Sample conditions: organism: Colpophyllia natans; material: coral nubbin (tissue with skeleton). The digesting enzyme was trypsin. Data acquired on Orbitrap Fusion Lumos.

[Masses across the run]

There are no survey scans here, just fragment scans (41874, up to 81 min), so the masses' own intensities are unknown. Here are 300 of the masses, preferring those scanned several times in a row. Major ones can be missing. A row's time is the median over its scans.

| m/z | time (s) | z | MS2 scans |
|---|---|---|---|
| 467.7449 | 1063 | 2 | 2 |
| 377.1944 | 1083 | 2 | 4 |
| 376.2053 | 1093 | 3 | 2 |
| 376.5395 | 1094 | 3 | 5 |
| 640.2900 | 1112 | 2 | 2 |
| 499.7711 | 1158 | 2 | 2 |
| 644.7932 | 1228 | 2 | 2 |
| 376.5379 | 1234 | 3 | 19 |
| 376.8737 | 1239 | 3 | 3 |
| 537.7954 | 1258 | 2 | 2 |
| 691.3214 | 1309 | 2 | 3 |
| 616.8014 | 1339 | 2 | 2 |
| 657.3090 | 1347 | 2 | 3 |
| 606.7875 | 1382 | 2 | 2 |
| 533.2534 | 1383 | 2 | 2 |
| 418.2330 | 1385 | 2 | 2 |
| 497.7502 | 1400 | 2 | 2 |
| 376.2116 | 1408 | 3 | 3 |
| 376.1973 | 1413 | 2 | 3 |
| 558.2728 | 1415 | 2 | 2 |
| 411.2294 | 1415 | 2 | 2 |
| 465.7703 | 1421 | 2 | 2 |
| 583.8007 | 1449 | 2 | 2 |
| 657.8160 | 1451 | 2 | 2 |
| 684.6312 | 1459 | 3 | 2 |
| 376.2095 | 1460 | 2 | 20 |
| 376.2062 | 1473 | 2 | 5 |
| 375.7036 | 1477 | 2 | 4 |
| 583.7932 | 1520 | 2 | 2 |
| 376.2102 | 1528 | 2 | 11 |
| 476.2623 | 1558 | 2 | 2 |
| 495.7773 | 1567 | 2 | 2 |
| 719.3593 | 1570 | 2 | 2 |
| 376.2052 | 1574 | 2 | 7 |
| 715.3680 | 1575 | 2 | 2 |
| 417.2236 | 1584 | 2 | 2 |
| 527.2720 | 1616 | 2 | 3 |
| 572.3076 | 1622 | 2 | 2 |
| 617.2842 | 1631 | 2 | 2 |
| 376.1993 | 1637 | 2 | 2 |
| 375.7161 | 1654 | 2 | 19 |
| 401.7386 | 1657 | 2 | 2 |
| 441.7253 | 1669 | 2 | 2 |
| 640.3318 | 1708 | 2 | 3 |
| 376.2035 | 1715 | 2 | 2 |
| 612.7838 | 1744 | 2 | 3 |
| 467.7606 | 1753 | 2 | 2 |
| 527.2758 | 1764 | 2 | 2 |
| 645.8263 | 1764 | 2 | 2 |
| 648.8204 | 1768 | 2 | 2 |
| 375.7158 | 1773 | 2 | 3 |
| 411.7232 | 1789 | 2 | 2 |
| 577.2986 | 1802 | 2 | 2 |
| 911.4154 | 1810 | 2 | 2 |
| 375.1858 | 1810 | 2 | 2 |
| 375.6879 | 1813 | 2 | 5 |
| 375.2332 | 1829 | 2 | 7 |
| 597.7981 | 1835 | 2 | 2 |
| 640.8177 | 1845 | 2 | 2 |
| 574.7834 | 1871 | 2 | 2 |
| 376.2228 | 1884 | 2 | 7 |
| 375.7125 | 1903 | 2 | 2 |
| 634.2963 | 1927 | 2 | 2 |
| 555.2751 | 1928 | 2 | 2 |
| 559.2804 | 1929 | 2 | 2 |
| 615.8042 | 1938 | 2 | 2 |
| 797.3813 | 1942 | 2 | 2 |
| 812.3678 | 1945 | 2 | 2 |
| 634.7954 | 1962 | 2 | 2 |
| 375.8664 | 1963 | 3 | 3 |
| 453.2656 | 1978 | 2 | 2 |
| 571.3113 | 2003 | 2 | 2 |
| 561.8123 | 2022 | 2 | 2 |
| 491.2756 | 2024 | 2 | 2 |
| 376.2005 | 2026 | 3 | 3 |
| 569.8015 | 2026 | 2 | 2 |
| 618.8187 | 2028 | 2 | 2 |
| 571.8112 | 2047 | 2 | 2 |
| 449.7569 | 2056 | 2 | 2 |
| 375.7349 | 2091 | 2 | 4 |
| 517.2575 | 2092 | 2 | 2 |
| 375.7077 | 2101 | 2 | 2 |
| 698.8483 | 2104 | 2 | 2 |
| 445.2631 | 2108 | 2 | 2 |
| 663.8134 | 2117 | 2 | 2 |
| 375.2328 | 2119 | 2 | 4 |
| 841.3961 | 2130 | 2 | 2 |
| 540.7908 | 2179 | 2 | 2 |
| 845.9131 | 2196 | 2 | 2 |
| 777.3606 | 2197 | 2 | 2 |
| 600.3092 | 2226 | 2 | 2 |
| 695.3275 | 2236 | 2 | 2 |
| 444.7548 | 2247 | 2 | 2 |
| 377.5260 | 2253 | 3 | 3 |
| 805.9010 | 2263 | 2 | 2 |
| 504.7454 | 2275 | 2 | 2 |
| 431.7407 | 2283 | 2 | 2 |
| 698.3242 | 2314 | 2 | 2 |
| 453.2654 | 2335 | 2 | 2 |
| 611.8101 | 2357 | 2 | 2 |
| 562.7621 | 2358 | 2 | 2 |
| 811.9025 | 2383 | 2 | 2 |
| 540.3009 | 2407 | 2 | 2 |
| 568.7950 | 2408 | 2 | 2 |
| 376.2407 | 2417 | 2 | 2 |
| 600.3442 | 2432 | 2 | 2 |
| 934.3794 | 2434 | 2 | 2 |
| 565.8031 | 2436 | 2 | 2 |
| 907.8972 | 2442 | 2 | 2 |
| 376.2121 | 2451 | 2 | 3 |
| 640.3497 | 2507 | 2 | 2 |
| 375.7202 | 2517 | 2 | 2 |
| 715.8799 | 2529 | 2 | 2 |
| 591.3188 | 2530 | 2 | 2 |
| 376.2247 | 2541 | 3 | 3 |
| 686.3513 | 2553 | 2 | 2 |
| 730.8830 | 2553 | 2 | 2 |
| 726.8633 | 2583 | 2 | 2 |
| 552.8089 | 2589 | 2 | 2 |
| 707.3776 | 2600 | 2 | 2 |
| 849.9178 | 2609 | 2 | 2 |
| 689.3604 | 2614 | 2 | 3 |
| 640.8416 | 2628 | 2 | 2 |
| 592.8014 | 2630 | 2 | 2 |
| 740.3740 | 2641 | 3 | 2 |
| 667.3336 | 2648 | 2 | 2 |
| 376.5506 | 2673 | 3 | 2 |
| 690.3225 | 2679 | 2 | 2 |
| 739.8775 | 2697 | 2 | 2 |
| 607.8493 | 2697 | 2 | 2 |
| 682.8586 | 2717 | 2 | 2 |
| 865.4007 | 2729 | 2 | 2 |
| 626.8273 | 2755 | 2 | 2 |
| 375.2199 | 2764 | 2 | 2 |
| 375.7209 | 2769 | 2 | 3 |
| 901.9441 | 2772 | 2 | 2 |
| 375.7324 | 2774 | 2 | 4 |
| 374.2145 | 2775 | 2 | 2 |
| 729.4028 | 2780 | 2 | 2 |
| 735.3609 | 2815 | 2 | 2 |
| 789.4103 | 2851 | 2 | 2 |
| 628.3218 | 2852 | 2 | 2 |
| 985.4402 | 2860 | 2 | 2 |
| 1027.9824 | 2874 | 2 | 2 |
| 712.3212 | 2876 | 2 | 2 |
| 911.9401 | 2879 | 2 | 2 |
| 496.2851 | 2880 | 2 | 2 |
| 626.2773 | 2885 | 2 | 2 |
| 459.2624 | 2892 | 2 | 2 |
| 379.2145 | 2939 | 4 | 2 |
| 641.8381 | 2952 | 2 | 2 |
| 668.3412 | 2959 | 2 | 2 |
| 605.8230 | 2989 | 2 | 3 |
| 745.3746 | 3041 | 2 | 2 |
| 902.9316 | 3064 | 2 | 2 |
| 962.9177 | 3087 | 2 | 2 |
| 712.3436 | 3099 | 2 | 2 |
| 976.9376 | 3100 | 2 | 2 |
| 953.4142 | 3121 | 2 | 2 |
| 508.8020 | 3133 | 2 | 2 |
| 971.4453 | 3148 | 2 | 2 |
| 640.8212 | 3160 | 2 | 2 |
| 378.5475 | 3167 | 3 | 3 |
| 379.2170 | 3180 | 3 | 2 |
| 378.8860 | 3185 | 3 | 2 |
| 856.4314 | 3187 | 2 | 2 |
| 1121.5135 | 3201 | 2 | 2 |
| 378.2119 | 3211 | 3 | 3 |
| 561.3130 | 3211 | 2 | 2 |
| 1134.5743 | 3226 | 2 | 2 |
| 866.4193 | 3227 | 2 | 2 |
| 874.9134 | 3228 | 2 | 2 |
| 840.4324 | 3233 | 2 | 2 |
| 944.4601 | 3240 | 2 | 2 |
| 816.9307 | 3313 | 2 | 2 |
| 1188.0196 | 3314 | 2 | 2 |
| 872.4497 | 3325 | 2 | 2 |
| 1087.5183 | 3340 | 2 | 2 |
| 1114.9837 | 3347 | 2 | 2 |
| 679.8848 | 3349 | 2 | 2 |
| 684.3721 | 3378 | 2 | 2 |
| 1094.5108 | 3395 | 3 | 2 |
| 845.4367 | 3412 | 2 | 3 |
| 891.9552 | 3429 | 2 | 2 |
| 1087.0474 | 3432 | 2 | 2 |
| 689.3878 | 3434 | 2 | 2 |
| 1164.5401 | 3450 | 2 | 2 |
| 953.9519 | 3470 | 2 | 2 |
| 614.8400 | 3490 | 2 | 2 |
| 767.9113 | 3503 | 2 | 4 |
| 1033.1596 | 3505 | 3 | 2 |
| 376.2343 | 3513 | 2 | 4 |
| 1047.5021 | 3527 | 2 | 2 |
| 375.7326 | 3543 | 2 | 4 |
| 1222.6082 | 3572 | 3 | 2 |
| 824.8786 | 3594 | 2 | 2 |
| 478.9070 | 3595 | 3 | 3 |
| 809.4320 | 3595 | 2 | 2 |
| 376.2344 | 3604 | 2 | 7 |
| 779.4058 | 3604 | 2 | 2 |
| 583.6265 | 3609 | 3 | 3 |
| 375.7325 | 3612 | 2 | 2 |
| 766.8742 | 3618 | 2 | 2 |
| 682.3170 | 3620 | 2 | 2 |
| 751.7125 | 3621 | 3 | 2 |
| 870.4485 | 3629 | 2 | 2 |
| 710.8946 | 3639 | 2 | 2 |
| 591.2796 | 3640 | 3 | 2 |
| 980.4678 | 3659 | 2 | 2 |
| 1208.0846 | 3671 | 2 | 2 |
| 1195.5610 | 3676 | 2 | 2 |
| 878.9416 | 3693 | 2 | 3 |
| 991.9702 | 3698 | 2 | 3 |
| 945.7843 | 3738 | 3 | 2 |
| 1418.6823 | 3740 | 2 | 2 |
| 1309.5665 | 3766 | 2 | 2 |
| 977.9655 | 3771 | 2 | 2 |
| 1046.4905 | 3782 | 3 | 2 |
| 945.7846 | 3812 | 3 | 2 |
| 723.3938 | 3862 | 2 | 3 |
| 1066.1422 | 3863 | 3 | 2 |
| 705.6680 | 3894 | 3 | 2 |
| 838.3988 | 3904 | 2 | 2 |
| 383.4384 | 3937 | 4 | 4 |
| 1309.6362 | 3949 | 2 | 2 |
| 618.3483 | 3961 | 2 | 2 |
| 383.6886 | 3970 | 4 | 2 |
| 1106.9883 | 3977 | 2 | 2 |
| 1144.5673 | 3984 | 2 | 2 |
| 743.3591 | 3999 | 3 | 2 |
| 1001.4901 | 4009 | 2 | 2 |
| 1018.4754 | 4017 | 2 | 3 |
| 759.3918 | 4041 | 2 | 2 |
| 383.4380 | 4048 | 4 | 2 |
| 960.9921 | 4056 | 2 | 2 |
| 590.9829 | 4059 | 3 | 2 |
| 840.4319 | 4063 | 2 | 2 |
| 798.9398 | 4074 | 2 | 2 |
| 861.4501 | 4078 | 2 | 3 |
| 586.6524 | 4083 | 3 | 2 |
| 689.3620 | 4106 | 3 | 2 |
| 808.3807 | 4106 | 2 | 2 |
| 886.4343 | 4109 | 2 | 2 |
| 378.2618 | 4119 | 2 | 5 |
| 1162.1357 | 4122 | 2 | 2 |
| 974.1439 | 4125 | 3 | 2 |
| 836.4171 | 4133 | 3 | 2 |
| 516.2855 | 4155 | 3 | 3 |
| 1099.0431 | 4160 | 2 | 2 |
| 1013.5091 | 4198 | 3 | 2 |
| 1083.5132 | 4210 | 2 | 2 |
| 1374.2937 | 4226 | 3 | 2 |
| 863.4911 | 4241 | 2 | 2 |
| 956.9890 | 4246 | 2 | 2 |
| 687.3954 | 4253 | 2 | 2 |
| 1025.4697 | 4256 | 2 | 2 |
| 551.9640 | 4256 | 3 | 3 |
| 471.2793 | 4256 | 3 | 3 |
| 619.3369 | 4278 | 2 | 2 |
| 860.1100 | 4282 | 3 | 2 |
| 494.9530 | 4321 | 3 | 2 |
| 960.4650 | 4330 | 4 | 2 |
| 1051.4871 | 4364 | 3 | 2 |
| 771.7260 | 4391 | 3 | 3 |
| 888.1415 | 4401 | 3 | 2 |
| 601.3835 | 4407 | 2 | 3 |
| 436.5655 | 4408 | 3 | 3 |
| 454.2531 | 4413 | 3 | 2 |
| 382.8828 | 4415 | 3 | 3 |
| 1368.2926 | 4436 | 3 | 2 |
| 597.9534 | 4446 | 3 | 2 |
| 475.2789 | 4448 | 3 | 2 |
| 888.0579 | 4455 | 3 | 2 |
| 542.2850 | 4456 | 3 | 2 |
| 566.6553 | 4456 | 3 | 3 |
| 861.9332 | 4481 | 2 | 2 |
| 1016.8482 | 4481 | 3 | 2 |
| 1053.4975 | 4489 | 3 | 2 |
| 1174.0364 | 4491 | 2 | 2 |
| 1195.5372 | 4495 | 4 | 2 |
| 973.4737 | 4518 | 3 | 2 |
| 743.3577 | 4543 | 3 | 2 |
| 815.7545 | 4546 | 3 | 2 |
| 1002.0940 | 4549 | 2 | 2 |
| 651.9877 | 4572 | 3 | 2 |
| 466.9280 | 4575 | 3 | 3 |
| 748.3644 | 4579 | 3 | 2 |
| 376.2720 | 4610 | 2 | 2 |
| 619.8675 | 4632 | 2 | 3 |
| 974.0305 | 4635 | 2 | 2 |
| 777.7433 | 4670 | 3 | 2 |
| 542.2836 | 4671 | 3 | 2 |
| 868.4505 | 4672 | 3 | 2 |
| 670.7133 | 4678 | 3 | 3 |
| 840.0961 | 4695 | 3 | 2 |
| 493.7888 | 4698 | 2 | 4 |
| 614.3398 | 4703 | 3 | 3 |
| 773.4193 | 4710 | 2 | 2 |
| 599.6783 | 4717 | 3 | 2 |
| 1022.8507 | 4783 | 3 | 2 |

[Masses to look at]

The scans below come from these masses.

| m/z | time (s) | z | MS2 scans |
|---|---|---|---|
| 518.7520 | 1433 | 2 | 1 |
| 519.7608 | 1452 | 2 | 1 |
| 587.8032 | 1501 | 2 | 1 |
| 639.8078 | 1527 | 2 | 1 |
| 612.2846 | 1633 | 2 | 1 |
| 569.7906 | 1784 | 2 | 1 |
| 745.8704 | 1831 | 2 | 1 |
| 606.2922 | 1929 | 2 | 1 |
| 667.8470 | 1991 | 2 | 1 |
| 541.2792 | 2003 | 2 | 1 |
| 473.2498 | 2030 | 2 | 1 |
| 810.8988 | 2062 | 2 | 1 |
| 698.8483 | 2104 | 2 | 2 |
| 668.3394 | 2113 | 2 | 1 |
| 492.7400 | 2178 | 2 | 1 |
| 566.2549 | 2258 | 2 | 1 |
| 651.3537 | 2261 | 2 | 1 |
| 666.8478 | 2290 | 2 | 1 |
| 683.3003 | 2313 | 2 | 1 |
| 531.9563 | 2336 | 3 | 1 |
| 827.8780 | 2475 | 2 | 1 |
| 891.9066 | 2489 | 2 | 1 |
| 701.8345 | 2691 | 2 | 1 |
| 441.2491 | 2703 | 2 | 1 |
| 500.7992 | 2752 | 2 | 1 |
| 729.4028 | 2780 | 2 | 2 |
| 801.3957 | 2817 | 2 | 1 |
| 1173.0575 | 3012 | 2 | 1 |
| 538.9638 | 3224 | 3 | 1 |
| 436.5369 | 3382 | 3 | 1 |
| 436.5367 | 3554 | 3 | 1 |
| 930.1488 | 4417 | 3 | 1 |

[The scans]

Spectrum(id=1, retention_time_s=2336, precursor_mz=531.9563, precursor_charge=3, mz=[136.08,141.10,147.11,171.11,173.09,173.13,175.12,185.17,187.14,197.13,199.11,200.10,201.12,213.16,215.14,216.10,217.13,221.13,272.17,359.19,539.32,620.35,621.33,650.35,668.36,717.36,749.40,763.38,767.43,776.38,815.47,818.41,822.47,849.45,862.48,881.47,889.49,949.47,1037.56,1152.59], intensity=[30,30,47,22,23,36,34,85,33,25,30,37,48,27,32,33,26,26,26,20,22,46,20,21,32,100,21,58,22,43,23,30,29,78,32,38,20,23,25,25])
Potential peptides: no confident match

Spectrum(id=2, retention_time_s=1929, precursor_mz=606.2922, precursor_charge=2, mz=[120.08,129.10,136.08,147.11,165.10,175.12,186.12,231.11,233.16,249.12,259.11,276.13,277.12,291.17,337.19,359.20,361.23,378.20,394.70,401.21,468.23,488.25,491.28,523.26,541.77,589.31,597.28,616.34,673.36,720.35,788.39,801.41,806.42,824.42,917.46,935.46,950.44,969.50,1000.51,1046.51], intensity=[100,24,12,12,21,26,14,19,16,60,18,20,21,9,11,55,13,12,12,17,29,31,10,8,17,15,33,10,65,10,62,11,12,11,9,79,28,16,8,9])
Potential peptides:
* EFFDGKEPSR, 0.99
Fragment assignments: 175.12 (y1 +R); 359.20 (y3 +PS); 488.25 (y4 +E); 616.34 (y5 +K); 673.36 (y6 +G); 337.19 (y6^2+); 788.39 (y7 +D); 394.70 (y7^2+); 935.46 (y8 +F); 468.23 (y8^2+); 541.77 (y9^2+ +F); 277.12 (b2 +EF); 259.11 (b2-18); 249.12 (a2); 597.28 (precursor-18^2+); 186.12 (internal-GK); 120.08 (imm F)

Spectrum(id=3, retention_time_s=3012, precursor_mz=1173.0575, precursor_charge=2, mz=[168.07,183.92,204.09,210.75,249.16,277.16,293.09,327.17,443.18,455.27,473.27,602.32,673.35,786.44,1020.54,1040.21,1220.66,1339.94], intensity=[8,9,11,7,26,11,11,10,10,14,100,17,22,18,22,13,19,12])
Potential peptides:
* YIGTEGGGM(ox)DQSISFLAEPGTAK, 0.90
Fragment assignments: 473.27 (y5); 602.32 (y6 +E); 673.35 (y7 +A); 786.44 (y8 +L); 1020.54 (y10 +SF); 1220.66 (y12 +SI); 277.16 (b2 +YI); 455.27 (y5-18); 249.16 (a2); 327.17 (internal-PGTA)

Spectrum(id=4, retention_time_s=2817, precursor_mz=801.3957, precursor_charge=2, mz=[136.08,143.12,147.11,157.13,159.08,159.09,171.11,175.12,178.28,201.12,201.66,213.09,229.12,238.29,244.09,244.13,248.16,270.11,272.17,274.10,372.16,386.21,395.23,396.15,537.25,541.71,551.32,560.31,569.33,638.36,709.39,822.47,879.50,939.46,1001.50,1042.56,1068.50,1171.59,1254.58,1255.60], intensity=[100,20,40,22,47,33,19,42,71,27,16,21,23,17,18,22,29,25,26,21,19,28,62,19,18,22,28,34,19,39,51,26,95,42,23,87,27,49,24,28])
Potential peptides:
* SANGTEYGLASGVFTK, 0.99
Fragment assignments: 147.11 (y1 +K); 248.16 (y2 +T); 395.23 (y3 +F); 551.32 (y5 +GV); 638.36 (y6 +S); 709.39 (y7 +A); 822.47 (y8 +L); 879.50 (y9 +G); 1042.56 (y10 +Y); 1171.59 (y11 +E); 159.08 (b2 +SA); 143.12 (internal-GL-28); 171.11 (internal-GL); 244.13 (internal-SGV); 136.08 (imm Y)

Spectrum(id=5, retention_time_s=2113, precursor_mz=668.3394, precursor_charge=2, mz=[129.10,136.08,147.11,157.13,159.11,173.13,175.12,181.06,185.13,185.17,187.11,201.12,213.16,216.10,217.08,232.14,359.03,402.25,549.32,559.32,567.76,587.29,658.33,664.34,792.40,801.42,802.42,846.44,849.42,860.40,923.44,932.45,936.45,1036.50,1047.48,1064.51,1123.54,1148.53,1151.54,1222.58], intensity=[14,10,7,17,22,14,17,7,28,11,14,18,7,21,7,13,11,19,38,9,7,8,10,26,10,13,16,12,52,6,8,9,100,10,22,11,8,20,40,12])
Potential peptides:
* LASQSGQN(deam)FGLGR, 0.99
Fragment assignments: 175.12 (y1 +R); 232.14 (y2 +G); 402.25 (y4 +GL); 549.32 (y5 +F); 664.34 (y6 +N(deam)); 792.40 (y7 +Q); 849.42 (y8 +G); 936.45 (y9 +S); 1064.51 (y10 +Q); 1151.54 (y11 +S); 1222.58 (y12 +A); 185.13 (b2 +LA); 1047.48 (y10-17); 567.76 (y11-17^2+); 157.13 (a2); 216.10 (internal-SQ)

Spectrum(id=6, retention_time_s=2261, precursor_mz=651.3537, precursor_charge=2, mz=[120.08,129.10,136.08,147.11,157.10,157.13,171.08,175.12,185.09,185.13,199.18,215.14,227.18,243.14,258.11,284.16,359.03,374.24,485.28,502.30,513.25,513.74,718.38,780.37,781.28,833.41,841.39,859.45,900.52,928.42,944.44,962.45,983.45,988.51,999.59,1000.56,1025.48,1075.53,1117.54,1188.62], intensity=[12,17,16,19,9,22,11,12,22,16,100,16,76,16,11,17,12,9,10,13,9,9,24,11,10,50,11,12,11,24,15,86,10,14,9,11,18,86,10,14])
Potential peptides: unidentified

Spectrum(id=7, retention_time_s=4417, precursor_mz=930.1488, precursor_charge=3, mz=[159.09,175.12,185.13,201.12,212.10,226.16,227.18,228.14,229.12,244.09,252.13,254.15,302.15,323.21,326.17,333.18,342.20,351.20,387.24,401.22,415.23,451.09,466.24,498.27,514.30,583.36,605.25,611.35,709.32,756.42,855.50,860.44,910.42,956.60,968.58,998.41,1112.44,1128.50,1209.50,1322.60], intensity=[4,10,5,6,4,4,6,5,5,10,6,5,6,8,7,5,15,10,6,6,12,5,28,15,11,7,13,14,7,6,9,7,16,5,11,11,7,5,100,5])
Potential peptides: unassigned

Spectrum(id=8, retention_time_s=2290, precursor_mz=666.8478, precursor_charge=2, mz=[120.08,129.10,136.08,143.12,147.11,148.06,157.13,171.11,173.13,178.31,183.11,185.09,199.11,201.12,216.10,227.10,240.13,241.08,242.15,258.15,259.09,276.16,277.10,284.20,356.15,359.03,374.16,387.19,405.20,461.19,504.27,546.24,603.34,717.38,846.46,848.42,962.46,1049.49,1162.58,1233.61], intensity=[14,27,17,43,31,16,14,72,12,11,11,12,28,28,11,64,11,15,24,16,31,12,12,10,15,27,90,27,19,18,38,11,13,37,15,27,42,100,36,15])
Potential peptides:
* VALSNMNVVEEK, 0.99
Fragment assignments: 147.11 (y1 +K); 276.16 (y2 +E); 405.20 (y3 +E); 504.27 (y4 +V); 603.34 (y5 +V); 717.38 (y6 +N); 848.42 (y7 +M); 962.46 (y8 +N); 1049.49 (y9 +S); 1162.58 (y10 +L); 1233.61 (y11 +A); 171.11 (b2 +VA); 284.20 (b3 +L); 129.10 (y1-18); 258.15 (y2-18); 387.19 (y3-18); 143.12 (a2); 173.13 (internal-LS-28); 183.11 (internal-LS-18); 201.12 (internal-LS); 241.08 (internal-EE-18); 259.09 (internal-EE)

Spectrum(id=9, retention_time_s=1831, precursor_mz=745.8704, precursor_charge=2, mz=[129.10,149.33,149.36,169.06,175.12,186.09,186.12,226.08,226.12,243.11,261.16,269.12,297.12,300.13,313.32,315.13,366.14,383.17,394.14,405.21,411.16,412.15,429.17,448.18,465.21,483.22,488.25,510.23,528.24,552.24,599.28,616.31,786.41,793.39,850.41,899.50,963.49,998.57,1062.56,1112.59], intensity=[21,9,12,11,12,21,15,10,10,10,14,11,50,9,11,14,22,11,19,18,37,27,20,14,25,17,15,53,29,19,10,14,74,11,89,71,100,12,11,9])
Potential peptides:
* EGQNVIGLQM(ox)GSNK, 0.99
Fragment assignments: 261.16 (y2 +NK); 405.21 (y4 +GS); 552.24 (y5 +M(ox)); 793.39 (y7 +LQ); 850.41 (y8 +G); 963.49 (y9 +I); 1062.56 (y10 +V); 315.13 (b3 +EGQ); 429.17 (b4 +N); 528.24 (b5 +V); 129.10 (y1-18); 488.25 (y5-64); 616.31 (y6-64); 786.41 (y8-64); 899.50 (y9-64); 998.57 (y10-64); 169.06 (b2-18); 297.12 (b3-18); 411.16 (b4-18); 412.15 (b4-17); 510.23 (b5-18); 186.09 (internal-GQ); 243.11 (internal-QN)

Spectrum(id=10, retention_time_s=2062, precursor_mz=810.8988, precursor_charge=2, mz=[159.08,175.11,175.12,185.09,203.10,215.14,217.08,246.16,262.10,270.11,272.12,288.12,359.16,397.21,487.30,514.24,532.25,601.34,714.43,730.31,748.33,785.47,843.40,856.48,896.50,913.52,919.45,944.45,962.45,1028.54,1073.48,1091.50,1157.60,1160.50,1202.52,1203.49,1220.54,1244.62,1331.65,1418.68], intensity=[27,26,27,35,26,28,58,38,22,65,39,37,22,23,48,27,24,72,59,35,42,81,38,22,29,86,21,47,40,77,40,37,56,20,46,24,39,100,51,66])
Potential peptides:
* TTSSSEDQALNQIAR, 0.99
Fragment assignments: 175.12 (y1 +R); 246.16 (y2 +A); 487.30 (y4 +QI); 601.34 (y5 +N); 714.43 (y6 +L); 785.47 (y7 +A); 913.52 (y8 +Q); 1028.54 (y9 +D); 1157.60 (y10 +E); 1244.62 (y11 +S); 1331.65 (y12 +S); 1418.68 (y13 +S); 203.10 (b2 +TT); 896.50 (y8-17); 185.09 (b2-18); 272.12 (b3-18); 359.16 (b4-18); 175.11 (a2); 217.08 (internal-SE); 262.10 (internal-SSS)

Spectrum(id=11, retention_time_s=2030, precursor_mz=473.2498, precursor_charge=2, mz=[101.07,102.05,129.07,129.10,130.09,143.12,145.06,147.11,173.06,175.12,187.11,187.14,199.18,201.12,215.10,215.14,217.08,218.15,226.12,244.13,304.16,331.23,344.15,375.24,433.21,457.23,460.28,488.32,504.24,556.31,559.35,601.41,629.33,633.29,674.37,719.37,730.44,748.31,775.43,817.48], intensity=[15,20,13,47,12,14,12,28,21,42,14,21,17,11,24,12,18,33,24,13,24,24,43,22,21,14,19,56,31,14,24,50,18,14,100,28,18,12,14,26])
Potential peptides:
* DGVDVEIAK, 0.99
Fragment assignments: 147.11 (y1 +K); 218.15 (y2 +A); 331.23 (y3 +I); 460.28 (y4 +E); 559.35 (y5 +V); 674.37 (y6 +D); 173.06 (b2 +DG); 129.10 (y1-18); 130.09 (y1-17); 201.12 (y2-17); 145.06 (a2); 244.13 (a3); 344.15 (internal-DVE); 457.23 (internal-DVEI); 102.05 (imm E)

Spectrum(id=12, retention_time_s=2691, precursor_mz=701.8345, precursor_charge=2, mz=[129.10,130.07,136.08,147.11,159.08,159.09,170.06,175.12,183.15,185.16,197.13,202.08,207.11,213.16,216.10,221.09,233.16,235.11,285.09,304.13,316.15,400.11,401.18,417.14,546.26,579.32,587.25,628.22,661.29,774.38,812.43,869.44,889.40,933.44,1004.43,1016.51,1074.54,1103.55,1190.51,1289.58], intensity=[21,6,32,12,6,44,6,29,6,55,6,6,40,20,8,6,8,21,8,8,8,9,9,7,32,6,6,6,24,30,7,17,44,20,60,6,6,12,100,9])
Potential peptides:
* IVWDDLDQQDR, 0.99
Fragment assignments: 175.12 (y1 +R); 546.26 (y4 +QQD); 661.29 (y5 +D); 774.38 (y6 +L); 889.40 (y7 +D); 1004.43 (y8 +D); 1190.51 (y9 +W); 1289.58 (y10 +V); 213.16 (b2 +IV); 401.18 (y3-17); 587.25 (y9-17^2+); 185.16 (a2); 417.14 (internal-WDD); 159.09 (imm W)

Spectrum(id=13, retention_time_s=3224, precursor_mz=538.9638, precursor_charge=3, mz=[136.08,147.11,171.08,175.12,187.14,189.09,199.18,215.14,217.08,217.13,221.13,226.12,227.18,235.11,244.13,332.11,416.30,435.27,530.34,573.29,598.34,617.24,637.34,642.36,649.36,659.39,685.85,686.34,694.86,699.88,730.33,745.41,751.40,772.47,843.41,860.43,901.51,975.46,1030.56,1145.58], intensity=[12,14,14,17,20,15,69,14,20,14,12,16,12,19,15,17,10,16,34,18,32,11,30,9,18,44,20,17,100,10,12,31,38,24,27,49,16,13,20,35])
Potential peptides:
* IAE(me)K(me)DEEIDQLKR, 0.45
* IAE(me)K(me)DEELDQLKR, 0.45
Fragment assignments, taking the likeliest candidate: 175.12 (y1 +R); 416.30 (y3 +LK); 659.39 (y5 +DQ); 772.47 (y6 +I); 901.51 (y7 +E); 1030.56 (y8 +E); 1145.58 (y9 +D); 573.29 (y9^2+); 751.40 (y12^2+ +AE(me)K(me)); 843.41 (b7); 642.36 (y5-17)

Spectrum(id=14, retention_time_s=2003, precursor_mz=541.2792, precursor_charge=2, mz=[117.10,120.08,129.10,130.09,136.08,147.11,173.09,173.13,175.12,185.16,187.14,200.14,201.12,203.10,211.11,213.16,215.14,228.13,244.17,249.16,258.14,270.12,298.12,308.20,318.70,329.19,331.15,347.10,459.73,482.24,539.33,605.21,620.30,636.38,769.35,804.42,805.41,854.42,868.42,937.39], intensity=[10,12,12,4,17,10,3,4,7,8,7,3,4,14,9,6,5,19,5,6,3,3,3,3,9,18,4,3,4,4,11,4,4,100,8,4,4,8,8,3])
Potential peptides:
* VQCDPPIPGR, 0.99
Fragment assignments: 175.12 (y1 +R); 329.19 (y3 +PG); 539.33 (y5 +PI); 636.38 (y6 +P); 318.70 (y6^2+); 854.42 (y8 +CD); 228.13 (b2 +VQ); 331.15 (b3 +C); 211.11 (b2-17); 200.14 (a2); 308.20 (internal-PPI); 347.10 (internal-QCD)

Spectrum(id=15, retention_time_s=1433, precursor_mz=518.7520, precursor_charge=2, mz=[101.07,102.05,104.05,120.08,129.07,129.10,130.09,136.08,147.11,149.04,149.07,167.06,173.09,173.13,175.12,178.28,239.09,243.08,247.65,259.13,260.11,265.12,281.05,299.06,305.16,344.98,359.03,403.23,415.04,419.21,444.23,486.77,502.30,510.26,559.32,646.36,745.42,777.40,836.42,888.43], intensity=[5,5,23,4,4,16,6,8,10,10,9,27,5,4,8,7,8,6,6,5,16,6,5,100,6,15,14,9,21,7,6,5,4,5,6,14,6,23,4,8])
Potential peptides:
* MQMSGVGGAAK, 0.99
Fragment assignments: 147.11 (y1 +K); 403.23 (y5); 502.30 (y6 +V); 559.32 (y7 +G); 646.36 (y8 +S); 777.40 (y9 +M); 260.11 (b2 +MQ); 129.10 (y1-18); 130.09 (y1-17); 888.43 (y10-17); 444.23 (y10-18^2+); 243.08 (b2-17); 101.07 (imm Q); 104.05 (imm M)

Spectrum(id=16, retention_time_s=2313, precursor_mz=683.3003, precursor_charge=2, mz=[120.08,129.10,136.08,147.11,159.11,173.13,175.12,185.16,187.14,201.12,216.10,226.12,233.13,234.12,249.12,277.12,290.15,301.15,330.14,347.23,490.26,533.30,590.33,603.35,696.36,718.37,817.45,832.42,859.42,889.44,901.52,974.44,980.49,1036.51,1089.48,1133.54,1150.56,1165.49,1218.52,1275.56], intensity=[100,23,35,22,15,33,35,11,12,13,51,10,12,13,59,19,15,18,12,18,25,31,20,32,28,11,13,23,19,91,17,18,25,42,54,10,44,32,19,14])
Potential peptides:
* FEDDYYGESIK, 0.99
Fragment assignments: 147.11 (y1 +K); 347.23 (y3 +SI); 533.30 (y5 +GE); 696.36 (y6 +Y); 859.42 (y7 +Y); 974.44 (y8 +D); 1089.48 (y9 +D); 1218.52 (y10 +E); 277.12 (b2 +FE); 129.10 (y1-18); 249.12 (a2); 120.08 (imm F); 136.08 (imm Y)

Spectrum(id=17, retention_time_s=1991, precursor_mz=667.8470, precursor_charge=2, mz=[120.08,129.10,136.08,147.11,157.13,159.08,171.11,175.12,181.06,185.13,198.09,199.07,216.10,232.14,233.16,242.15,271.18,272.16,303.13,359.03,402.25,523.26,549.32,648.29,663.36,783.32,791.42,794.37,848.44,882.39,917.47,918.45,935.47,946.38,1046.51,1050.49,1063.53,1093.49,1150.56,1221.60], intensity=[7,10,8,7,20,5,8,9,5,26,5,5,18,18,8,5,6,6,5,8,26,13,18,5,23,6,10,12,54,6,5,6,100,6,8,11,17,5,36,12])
Relative to scan 5, this peptide measures about 0.98 Da lighter. Recurring here: scan 5's b2, y1, y2, y4 and y5. Moved by the same mass: scan 5's y6 to 663.36, y7 to 791.42, y8 to 848.44, y9 to 935.47, y10 to 1063.53.
Potential peptides:
* LASQSGQNFGLGR, 0.99
Fragment assignments: 175.12 (y1 +R); 232.14 (y2 +G); 402.25 (y4 +GL); 549.32 (y5 +F); 663.36 (y6 +N); 791.42 (y7 +Q); 848.44 (y8 +G); 935.47 (y9 +S); 1063.53 (y10 +Q); 1150.56 (y11 +S); 1221.60 (y12 +A); 185.13 (b2 +LA); 272.16 (b3 +S); 917.47 (y9-18); 918.45 (y9-17); 1046.51 (y10-17); 523.26 (y10-18^2+); 157.13 (a2); 159.08 (internal-AS); 171.11 (internal-GL); 198.09 (internal-SQ-18); 216.10 (internal-SQ); 303.13 (internal-SQS); 120.08 (imm F)

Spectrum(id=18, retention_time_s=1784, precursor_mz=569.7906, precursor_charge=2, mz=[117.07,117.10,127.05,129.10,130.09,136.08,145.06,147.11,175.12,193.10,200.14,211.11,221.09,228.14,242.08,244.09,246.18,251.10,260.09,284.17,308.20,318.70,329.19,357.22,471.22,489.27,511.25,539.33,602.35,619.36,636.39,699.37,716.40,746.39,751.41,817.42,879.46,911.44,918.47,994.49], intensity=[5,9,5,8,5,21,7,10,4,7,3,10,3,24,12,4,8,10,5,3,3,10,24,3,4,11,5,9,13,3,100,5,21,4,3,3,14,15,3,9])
Relative to scan 14, this peptide measures about 57.02 Da heavier. Recurring here: that scan's b2, y1, y3, y5, y6 and y6^2+. Shifted by that mass: scan 14's y8 to 911.44.
Potential peptides:
* VQC(cam)DPPIPGR, 0.99
Fragment assignments: 175.12 (y1 +R); 329.19 (y3 +PG); 539.33 (y5 +PI); 636.39 (y6 +P); 318.70 (y6^2+); 751.41 (y7 +D); 911.44 (y8 +C(cam)); 228.14 (b2 +VQ); 619.36 (y6-17); 511.25 (y9-18^2+); 211.11 (b2-17); 200.14 (a2); 308.20 (internal-PPI)

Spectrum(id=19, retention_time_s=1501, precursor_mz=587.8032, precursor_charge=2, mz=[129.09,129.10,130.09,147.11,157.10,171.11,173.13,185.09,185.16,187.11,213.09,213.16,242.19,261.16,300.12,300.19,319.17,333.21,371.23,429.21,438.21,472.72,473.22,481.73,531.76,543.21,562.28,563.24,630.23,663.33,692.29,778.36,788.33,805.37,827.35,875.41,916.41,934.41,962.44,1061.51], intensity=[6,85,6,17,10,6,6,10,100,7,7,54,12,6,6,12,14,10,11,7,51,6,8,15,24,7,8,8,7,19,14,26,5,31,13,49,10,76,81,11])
Potential peptides:
* LVSPDTNDSVK, 0.99
Fragment assignments: 147.11 (y1 +K); 333.21 (y3 +SV); 562.28 (y5 +ND); 663.33 (y6 +T); 778.36 (y7 +D); 875.41 (y8 +P); 438.21 (y8^2+); 962.44 (y9 +S); 481.73 (y9^2+); 1061.51 (y10 +V); 213.16 (b2 +LV); 300.19 (b3 +S); 129.10 (y1-18); 130.09 (y1-17); 429.21 (y8-18^2+); 472.72 (y9-18^2+); 185.16 (a2); 157.10 (internal-SP-28); 185.09 (internal-SP); 187.11 (internal-VS); 213.09 (internal-PD); 300.12 (internal-SPD); 543.21 (internal-PDTND); 630.23 (internal-PDTNDS)

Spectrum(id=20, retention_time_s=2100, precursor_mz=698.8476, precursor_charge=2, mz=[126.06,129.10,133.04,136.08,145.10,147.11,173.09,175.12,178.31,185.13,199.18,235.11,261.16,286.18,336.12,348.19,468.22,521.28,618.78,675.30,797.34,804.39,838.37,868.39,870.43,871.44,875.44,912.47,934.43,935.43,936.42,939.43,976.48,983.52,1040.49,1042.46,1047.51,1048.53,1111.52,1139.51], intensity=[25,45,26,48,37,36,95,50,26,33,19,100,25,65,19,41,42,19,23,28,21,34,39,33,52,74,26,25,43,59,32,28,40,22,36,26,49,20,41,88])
Potential peptides:
* TAIATAAM(ox)EM(ox)LGGK, 0.99
Fragment assignments: 147.11 (y1 +K); 261.16 (y3 +GG); 521.28 (y5 +M(ox)L); 868.39 (y8 +AM(ox)E); 939.43 (y9 +A); 1040.49 (y10 +T); 1111.52 (y11 +A); 173.09 (b2 +TA); 286.18 (b3 +I); 129.10 (y1-18); 804.39 (y8-64); 875.44 (y9-64); 976.48 (y10-64); 145.10 (a2)

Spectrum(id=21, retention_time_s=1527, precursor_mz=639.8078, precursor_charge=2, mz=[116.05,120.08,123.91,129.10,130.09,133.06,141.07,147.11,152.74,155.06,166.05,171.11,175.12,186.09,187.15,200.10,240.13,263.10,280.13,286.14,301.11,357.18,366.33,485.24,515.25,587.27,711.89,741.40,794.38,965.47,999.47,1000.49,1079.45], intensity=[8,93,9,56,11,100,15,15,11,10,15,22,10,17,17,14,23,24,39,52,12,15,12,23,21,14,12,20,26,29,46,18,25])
Potential peptides:
* LGDAQKQEEFN, 0.99
Fragment assignments: 133.06 (y1 +N); 280.13 (y2 +F); 794.38 (y6); 171.11 (b2 +LG); 286.14 (b3 +D); 357.18 (b4 +A); 485.24 (b5 +Q); 999.47 (b9); 263.10 (y2-17); 200.10 (internal-AQ); 515.25 (internal-KQEE); 120.08 (imm F)

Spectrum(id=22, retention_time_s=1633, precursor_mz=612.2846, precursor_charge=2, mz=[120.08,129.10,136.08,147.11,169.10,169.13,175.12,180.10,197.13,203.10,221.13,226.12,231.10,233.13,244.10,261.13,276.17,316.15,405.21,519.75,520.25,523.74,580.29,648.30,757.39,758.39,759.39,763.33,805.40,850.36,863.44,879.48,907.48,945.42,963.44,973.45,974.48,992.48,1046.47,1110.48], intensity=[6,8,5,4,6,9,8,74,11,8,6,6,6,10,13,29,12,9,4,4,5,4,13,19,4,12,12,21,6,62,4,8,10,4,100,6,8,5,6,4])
Potential peptides:
* IM(ox)ISDNEETR, 0.99
Fragment assignments: 175.12 (y1 +R); 276.17 (y2 +T); 405.21 (y3 +E); 648.30 (y5 +NE); 763.33 (y6 +D); 850.36 (y7 +S); 963.44 (y8 +I); 1110.48 (y9 +M(ox)); 261.13 (b2 +IM(ox)); 945.42 (y8-18); 1046.47 (y9-64); 197.13 (b2-64); 233.13 (a2); 580.29 (precursor-64^2+); 203.10 (internal-ET-28); 231.10 (internal-ET); 316.15 (internal-ISD)

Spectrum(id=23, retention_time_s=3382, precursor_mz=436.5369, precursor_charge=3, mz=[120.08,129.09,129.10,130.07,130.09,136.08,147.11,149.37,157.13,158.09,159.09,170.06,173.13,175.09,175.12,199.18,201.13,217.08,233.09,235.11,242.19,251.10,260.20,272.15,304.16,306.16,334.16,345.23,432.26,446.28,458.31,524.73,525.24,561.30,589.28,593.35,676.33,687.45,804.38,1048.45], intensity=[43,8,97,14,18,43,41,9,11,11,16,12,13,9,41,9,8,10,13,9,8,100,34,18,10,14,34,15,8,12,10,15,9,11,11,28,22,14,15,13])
Potential peptides:
* MKDEQDEKER, 0.99
Fragment assignments: 175.12 (y1 +R); 304.16 (y2 +E); 432.26 (y3 +K); 561.30 (y4 +E); 676.33 (y5 +D); 804.38 (y6 +Q); 1048.45 (y8 +DE); 524.73 (y8^2+); 158.09 (y1-17); 272.15 (y4-18^2+)

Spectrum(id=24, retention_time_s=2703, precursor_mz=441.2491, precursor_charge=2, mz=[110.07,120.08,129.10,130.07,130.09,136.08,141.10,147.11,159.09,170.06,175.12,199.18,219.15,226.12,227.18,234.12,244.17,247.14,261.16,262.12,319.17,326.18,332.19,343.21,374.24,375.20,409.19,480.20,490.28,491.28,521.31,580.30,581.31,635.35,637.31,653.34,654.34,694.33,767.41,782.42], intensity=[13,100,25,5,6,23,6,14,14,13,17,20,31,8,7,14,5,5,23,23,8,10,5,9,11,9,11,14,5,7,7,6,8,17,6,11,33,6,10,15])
Potential peptides:
* VFNFLNK, 0.99
Fragment assignments: 147.11 (y1 +K); 261.16 (y2 +N); 374.24 (y3 +L); 521.31 (y4 +F); 635.35 (y5 +N); 782.42 (y6 +F); 247.14 (b2 +VF); 129.10 (y1-18); 130.09 (y1-17); 219.15 (a2); 375.20 (internal-NFL); 409.19 (internal-FNF); 120.08 (imm F)

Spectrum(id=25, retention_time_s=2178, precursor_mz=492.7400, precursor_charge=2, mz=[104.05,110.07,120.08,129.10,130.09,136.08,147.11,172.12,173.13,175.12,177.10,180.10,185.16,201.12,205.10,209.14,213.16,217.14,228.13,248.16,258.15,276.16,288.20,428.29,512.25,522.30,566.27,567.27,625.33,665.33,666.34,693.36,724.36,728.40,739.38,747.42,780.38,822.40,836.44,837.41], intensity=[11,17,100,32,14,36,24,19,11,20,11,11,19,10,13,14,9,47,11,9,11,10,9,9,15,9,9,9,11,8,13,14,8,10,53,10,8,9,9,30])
Potential peptides:
* FGEEFVEK, 0.90
Fragment assignments: 147.11 (y1 +K); 276.16 (y2 +E); 522.30 (y4 +FV); 780.38 (y6 +EE); 837.41 (y7 +G); 205.10 (b2 +FG); 129.10 (y1-18); 130.09 (y1-17); 258.15 (y2-18); 177.10 (a2); 120.08 (imm F)

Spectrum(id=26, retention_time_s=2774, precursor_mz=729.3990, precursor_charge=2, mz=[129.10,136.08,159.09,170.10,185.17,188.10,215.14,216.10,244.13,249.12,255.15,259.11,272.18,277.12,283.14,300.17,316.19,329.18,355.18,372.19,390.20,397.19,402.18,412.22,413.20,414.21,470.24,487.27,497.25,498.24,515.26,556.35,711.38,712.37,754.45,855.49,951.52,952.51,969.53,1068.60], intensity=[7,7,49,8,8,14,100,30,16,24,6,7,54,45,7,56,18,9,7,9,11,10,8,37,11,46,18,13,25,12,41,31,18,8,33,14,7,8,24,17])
Potential peptides:
* EFIVNTPTPLAQK, 0.90
Fragment assignments: 556.35 (y5); 754.45 (y7 +PT); 855.49 (y8 +T); 969.53 (y9 +N); 1068.60 (y10 +V); 277.12 (b2 +EF); 390.20 (b3 +I); 129.10 (y1-18); 329.18 (y3-17); 951.52 (y9-18); 952.51 (y9-17); 259.11 (b2-18); 372.19 (b3-18); 249.12 (a2); 412.22 (internal-VNTP)

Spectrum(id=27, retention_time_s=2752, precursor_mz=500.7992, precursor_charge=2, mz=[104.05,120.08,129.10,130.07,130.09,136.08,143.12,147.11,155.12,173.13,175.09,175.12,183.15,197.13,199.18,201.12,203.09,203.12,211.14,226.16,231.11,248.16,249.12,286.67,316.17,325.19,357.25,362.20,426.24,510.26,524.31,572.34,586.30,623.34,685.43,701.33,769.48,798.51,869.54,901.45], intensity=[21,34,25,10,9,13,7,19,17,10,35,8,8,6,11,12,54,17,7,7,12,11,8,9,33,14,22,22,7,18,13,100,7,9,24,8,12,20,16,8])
Potential peptides:
* MALLPINTK, 0.99
Fragment assignments: 147.11 (y1 +K); 248.16 (y2 +T); 362.20 (y3 +N); 572.34 (y5 +PI); 286.67 (y5^2+); 685.43 (y6 +L); 798.51 (y7 +L); 869.54 (y8 +A); 203.09 (b2 +MA); 316.17 (b3 +L); 129.10 (y1-18); 130.09 (y1-17); 175.09 (a2); 183.15 (internal-LP-28); 211.14 (internal-LP); 325.19 (internal-PIN); 426.24 (internal-PINT); 104.05 (imm M)

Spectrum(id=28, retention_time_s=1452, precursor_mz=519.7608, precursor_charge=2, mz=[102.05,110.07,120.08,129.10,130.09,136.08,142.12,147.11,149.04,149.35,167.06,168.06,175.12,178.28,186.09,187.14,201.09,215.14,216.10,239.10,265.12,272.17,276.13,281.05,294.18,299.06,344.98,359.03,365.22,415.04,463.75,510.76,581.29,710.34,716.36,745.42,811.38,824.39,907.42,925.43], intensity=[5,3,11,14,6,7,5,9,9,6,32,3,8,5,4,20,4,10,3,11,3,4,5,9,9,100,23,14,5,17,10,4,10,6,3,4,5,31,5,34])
Potential peptides:
* ITNESEAFK, 0.99
Fragment assignments: 147.11 (y1 +K); 294.18 (y2 +F); 365.22 (y3 +A); 581.29 (y5 +SE); 710.34 (y6 +E); 824.39 (y7 +N); 925.43 (y8 +T); 215.14 (b2 +IT); 129.10 (y1-18); 130.09 (y1-17); 907.42 (y8-18); 187.14 (a2); 510.76 (precursor-18^2+); 102.05 (imm E); 120.08 (imm F)

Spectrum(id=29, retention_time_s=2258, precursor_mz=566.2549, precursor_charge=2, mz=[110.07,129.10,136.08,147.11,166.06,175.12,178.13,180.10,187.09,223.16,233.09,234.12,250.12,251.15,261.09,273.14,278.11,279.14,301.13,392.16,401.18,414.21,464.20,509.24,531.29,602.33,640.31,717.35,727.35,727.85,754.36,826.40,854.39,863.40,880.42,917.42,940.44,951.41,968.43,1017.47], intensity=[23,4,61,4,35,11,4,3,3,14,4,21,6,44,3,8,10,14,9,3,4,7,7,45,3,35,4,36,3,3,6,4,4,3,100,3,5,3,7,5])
Potential peptides: unassigned

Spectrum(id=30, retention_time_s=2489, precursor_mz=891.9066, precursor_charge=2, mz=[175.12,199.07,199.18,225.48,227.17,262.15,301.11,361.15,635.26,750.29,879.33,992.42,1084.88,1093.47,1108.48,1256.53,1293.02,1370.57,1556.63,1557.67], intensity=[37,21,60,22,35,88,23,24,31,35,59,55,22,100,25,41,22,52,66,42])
Potential peptides:
* ILGENYTIEDEEDSR, 0.99
Fragment assignments: 175.12 (y1 +R); 262.15 (y2 +S); 635.26 (y5 +EED); 750.29 (y6 +D); 879.33 (y7 +E); 992.42 (y8 +I); 1093.47 (y9 +T); 1256.53 (y10 +Y); 1370.57 (y11 +N); 1556.63 (y13 +GE); 227.17 (b2 +IL); 199.18 (a2); 301.11 (internal-GEN)

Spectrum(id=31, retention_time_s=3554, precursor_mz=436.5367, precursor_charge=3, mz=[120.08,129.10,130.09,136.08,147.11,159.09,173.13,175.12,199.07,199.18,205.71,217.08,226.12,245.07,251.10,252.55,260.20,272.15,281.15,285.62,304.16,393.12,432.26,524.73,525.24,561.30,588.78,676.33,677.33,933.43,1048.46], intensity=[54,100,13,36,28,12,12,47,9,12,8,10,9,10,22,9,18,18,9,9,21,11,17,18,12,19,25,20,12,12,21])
The same precursor as scan 23, but 3 min later. Recurring here: that scan's y1, y2, y3, y4, y5, y8 and y8^2+.
Potential peptides:
* MKDEQDEKER, 0.99
Fragment assignments: 175.12 (y1 +R); 304.16 (y2 +E); 432.26 (y3 +K); 561.30 (y4 +E); 281.15 (y4^2+); 676.33 (y5 +D); 933.43 (y7 +EQ); 1048.46 (y8 +D); 524.73 (y8^2+); 588.78 (y9^2+ +K); 272.15 (y4-18^2+)

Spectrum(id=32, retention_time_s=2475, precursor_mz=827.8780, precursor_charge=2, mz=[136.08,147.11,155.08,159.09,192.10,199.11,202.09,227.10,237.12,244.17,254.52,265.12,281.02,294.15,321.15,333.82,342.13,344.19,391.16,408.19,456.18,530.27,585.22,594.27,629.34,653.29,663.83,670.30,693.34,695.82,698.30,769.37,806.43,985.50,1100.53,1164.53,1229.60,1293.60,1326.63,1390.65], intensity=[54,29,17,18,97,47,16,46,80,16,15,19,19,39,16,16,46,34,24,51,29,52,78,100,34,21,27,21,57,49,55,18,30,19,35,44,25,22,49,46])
Potential peptides:
* YTPEDNEIVWNM(ox)K, 0.99
Fragment assignments: 147.11 (y1 +K); 294.15 (y2 +M(ox)); 408.19 (y3 +N); 594.27 (y4 +W); 693.34 (y5 +V); 806.43 (y6 +I); 1164.53 (y9 +DNE); 1293.60 (y10 +E); 1390.65 (y11 +P); 695.82 (y11^2+); 265.12 (b2 +YT); 344.19 (y3-64); 391.16 (y3-17); 530.27 (y4-64); 629.34 (y5-64); 1326.63 (y11-64); 237.12 (a2); 199.11 (internal-TP); 227.10 (internal-PE); 342.13 (internal-PED); 456.18 (internal-PEDN); 585.22 (internal-PEDNE); 698.30 (internal-PEDNEI); 136.08 (imm Y); 159.09 (imm W)

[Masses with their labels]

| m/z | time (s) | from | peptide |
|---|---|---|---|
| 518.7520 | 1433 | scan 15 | MQMSGVGGAAK |
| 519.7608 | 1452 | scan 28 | ITNESEAFK |
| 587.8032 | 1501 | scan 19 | LVSPDTNDSVK |
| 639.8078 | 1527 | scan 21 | LGDAQKQEEFN |
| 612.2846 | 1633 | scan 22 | IM(ox)ISDNEETR |
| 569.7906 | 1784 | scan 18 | VQC(cam)DPPIPGR |
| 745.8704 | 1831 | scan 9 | EGQNVIGLQM(ox)GSNK |
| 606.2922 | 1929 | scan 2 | EFFDGKEPSR |
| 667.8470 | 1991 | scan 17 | LASQSGQNFGLGR |
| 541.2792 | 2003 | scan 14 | VQCDPPIPGR |
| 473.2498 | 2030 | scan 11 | DGVDVEIAK |
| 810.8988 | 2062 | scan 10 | TTSSSEDQALNQIAR |
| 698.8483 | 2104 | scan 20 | TAIATAAM(ox)EM(ox)LGGK |
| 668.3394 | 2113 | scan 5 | LASQSGQN(deam)FGLGR |
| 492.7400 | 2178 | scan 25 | FGEEFVEK |
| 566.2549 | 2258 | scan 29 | no label |
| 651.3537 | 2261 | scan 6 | no label |
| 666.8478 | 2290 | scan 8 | VALSNMNVVEEK |
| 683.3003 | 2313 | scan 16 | FEDDYYGESIK |
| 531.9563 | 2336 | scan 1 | no label |
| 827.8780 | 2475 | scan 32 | YTPEDNEIVWNM(ox)K |
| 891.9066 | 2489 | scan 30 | ILGENYTIEDEEDSR |
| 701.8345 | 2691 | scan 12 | IVWDDLDQQDR |
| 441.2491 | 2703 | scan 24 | VFNFLNK |
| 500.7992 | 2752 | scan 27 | MALLPINTK |
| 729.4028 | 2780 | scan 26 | EFIVNTPTPLAQK |
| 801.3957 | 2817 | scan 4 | SANGTEYGLASGVFTK |
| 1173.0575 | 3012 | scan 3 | YIGTEGGGM(ox)DQSISFLAEPGTAK |
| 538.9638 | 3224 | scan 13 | IAE(me)K(me)DEEIDQLKR (I or L uncertain) |
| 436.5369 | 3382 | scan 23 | MKDEQDEKER |
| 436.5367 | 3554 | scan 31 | MKDEQDEKER |
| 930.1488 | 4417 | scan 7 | no label |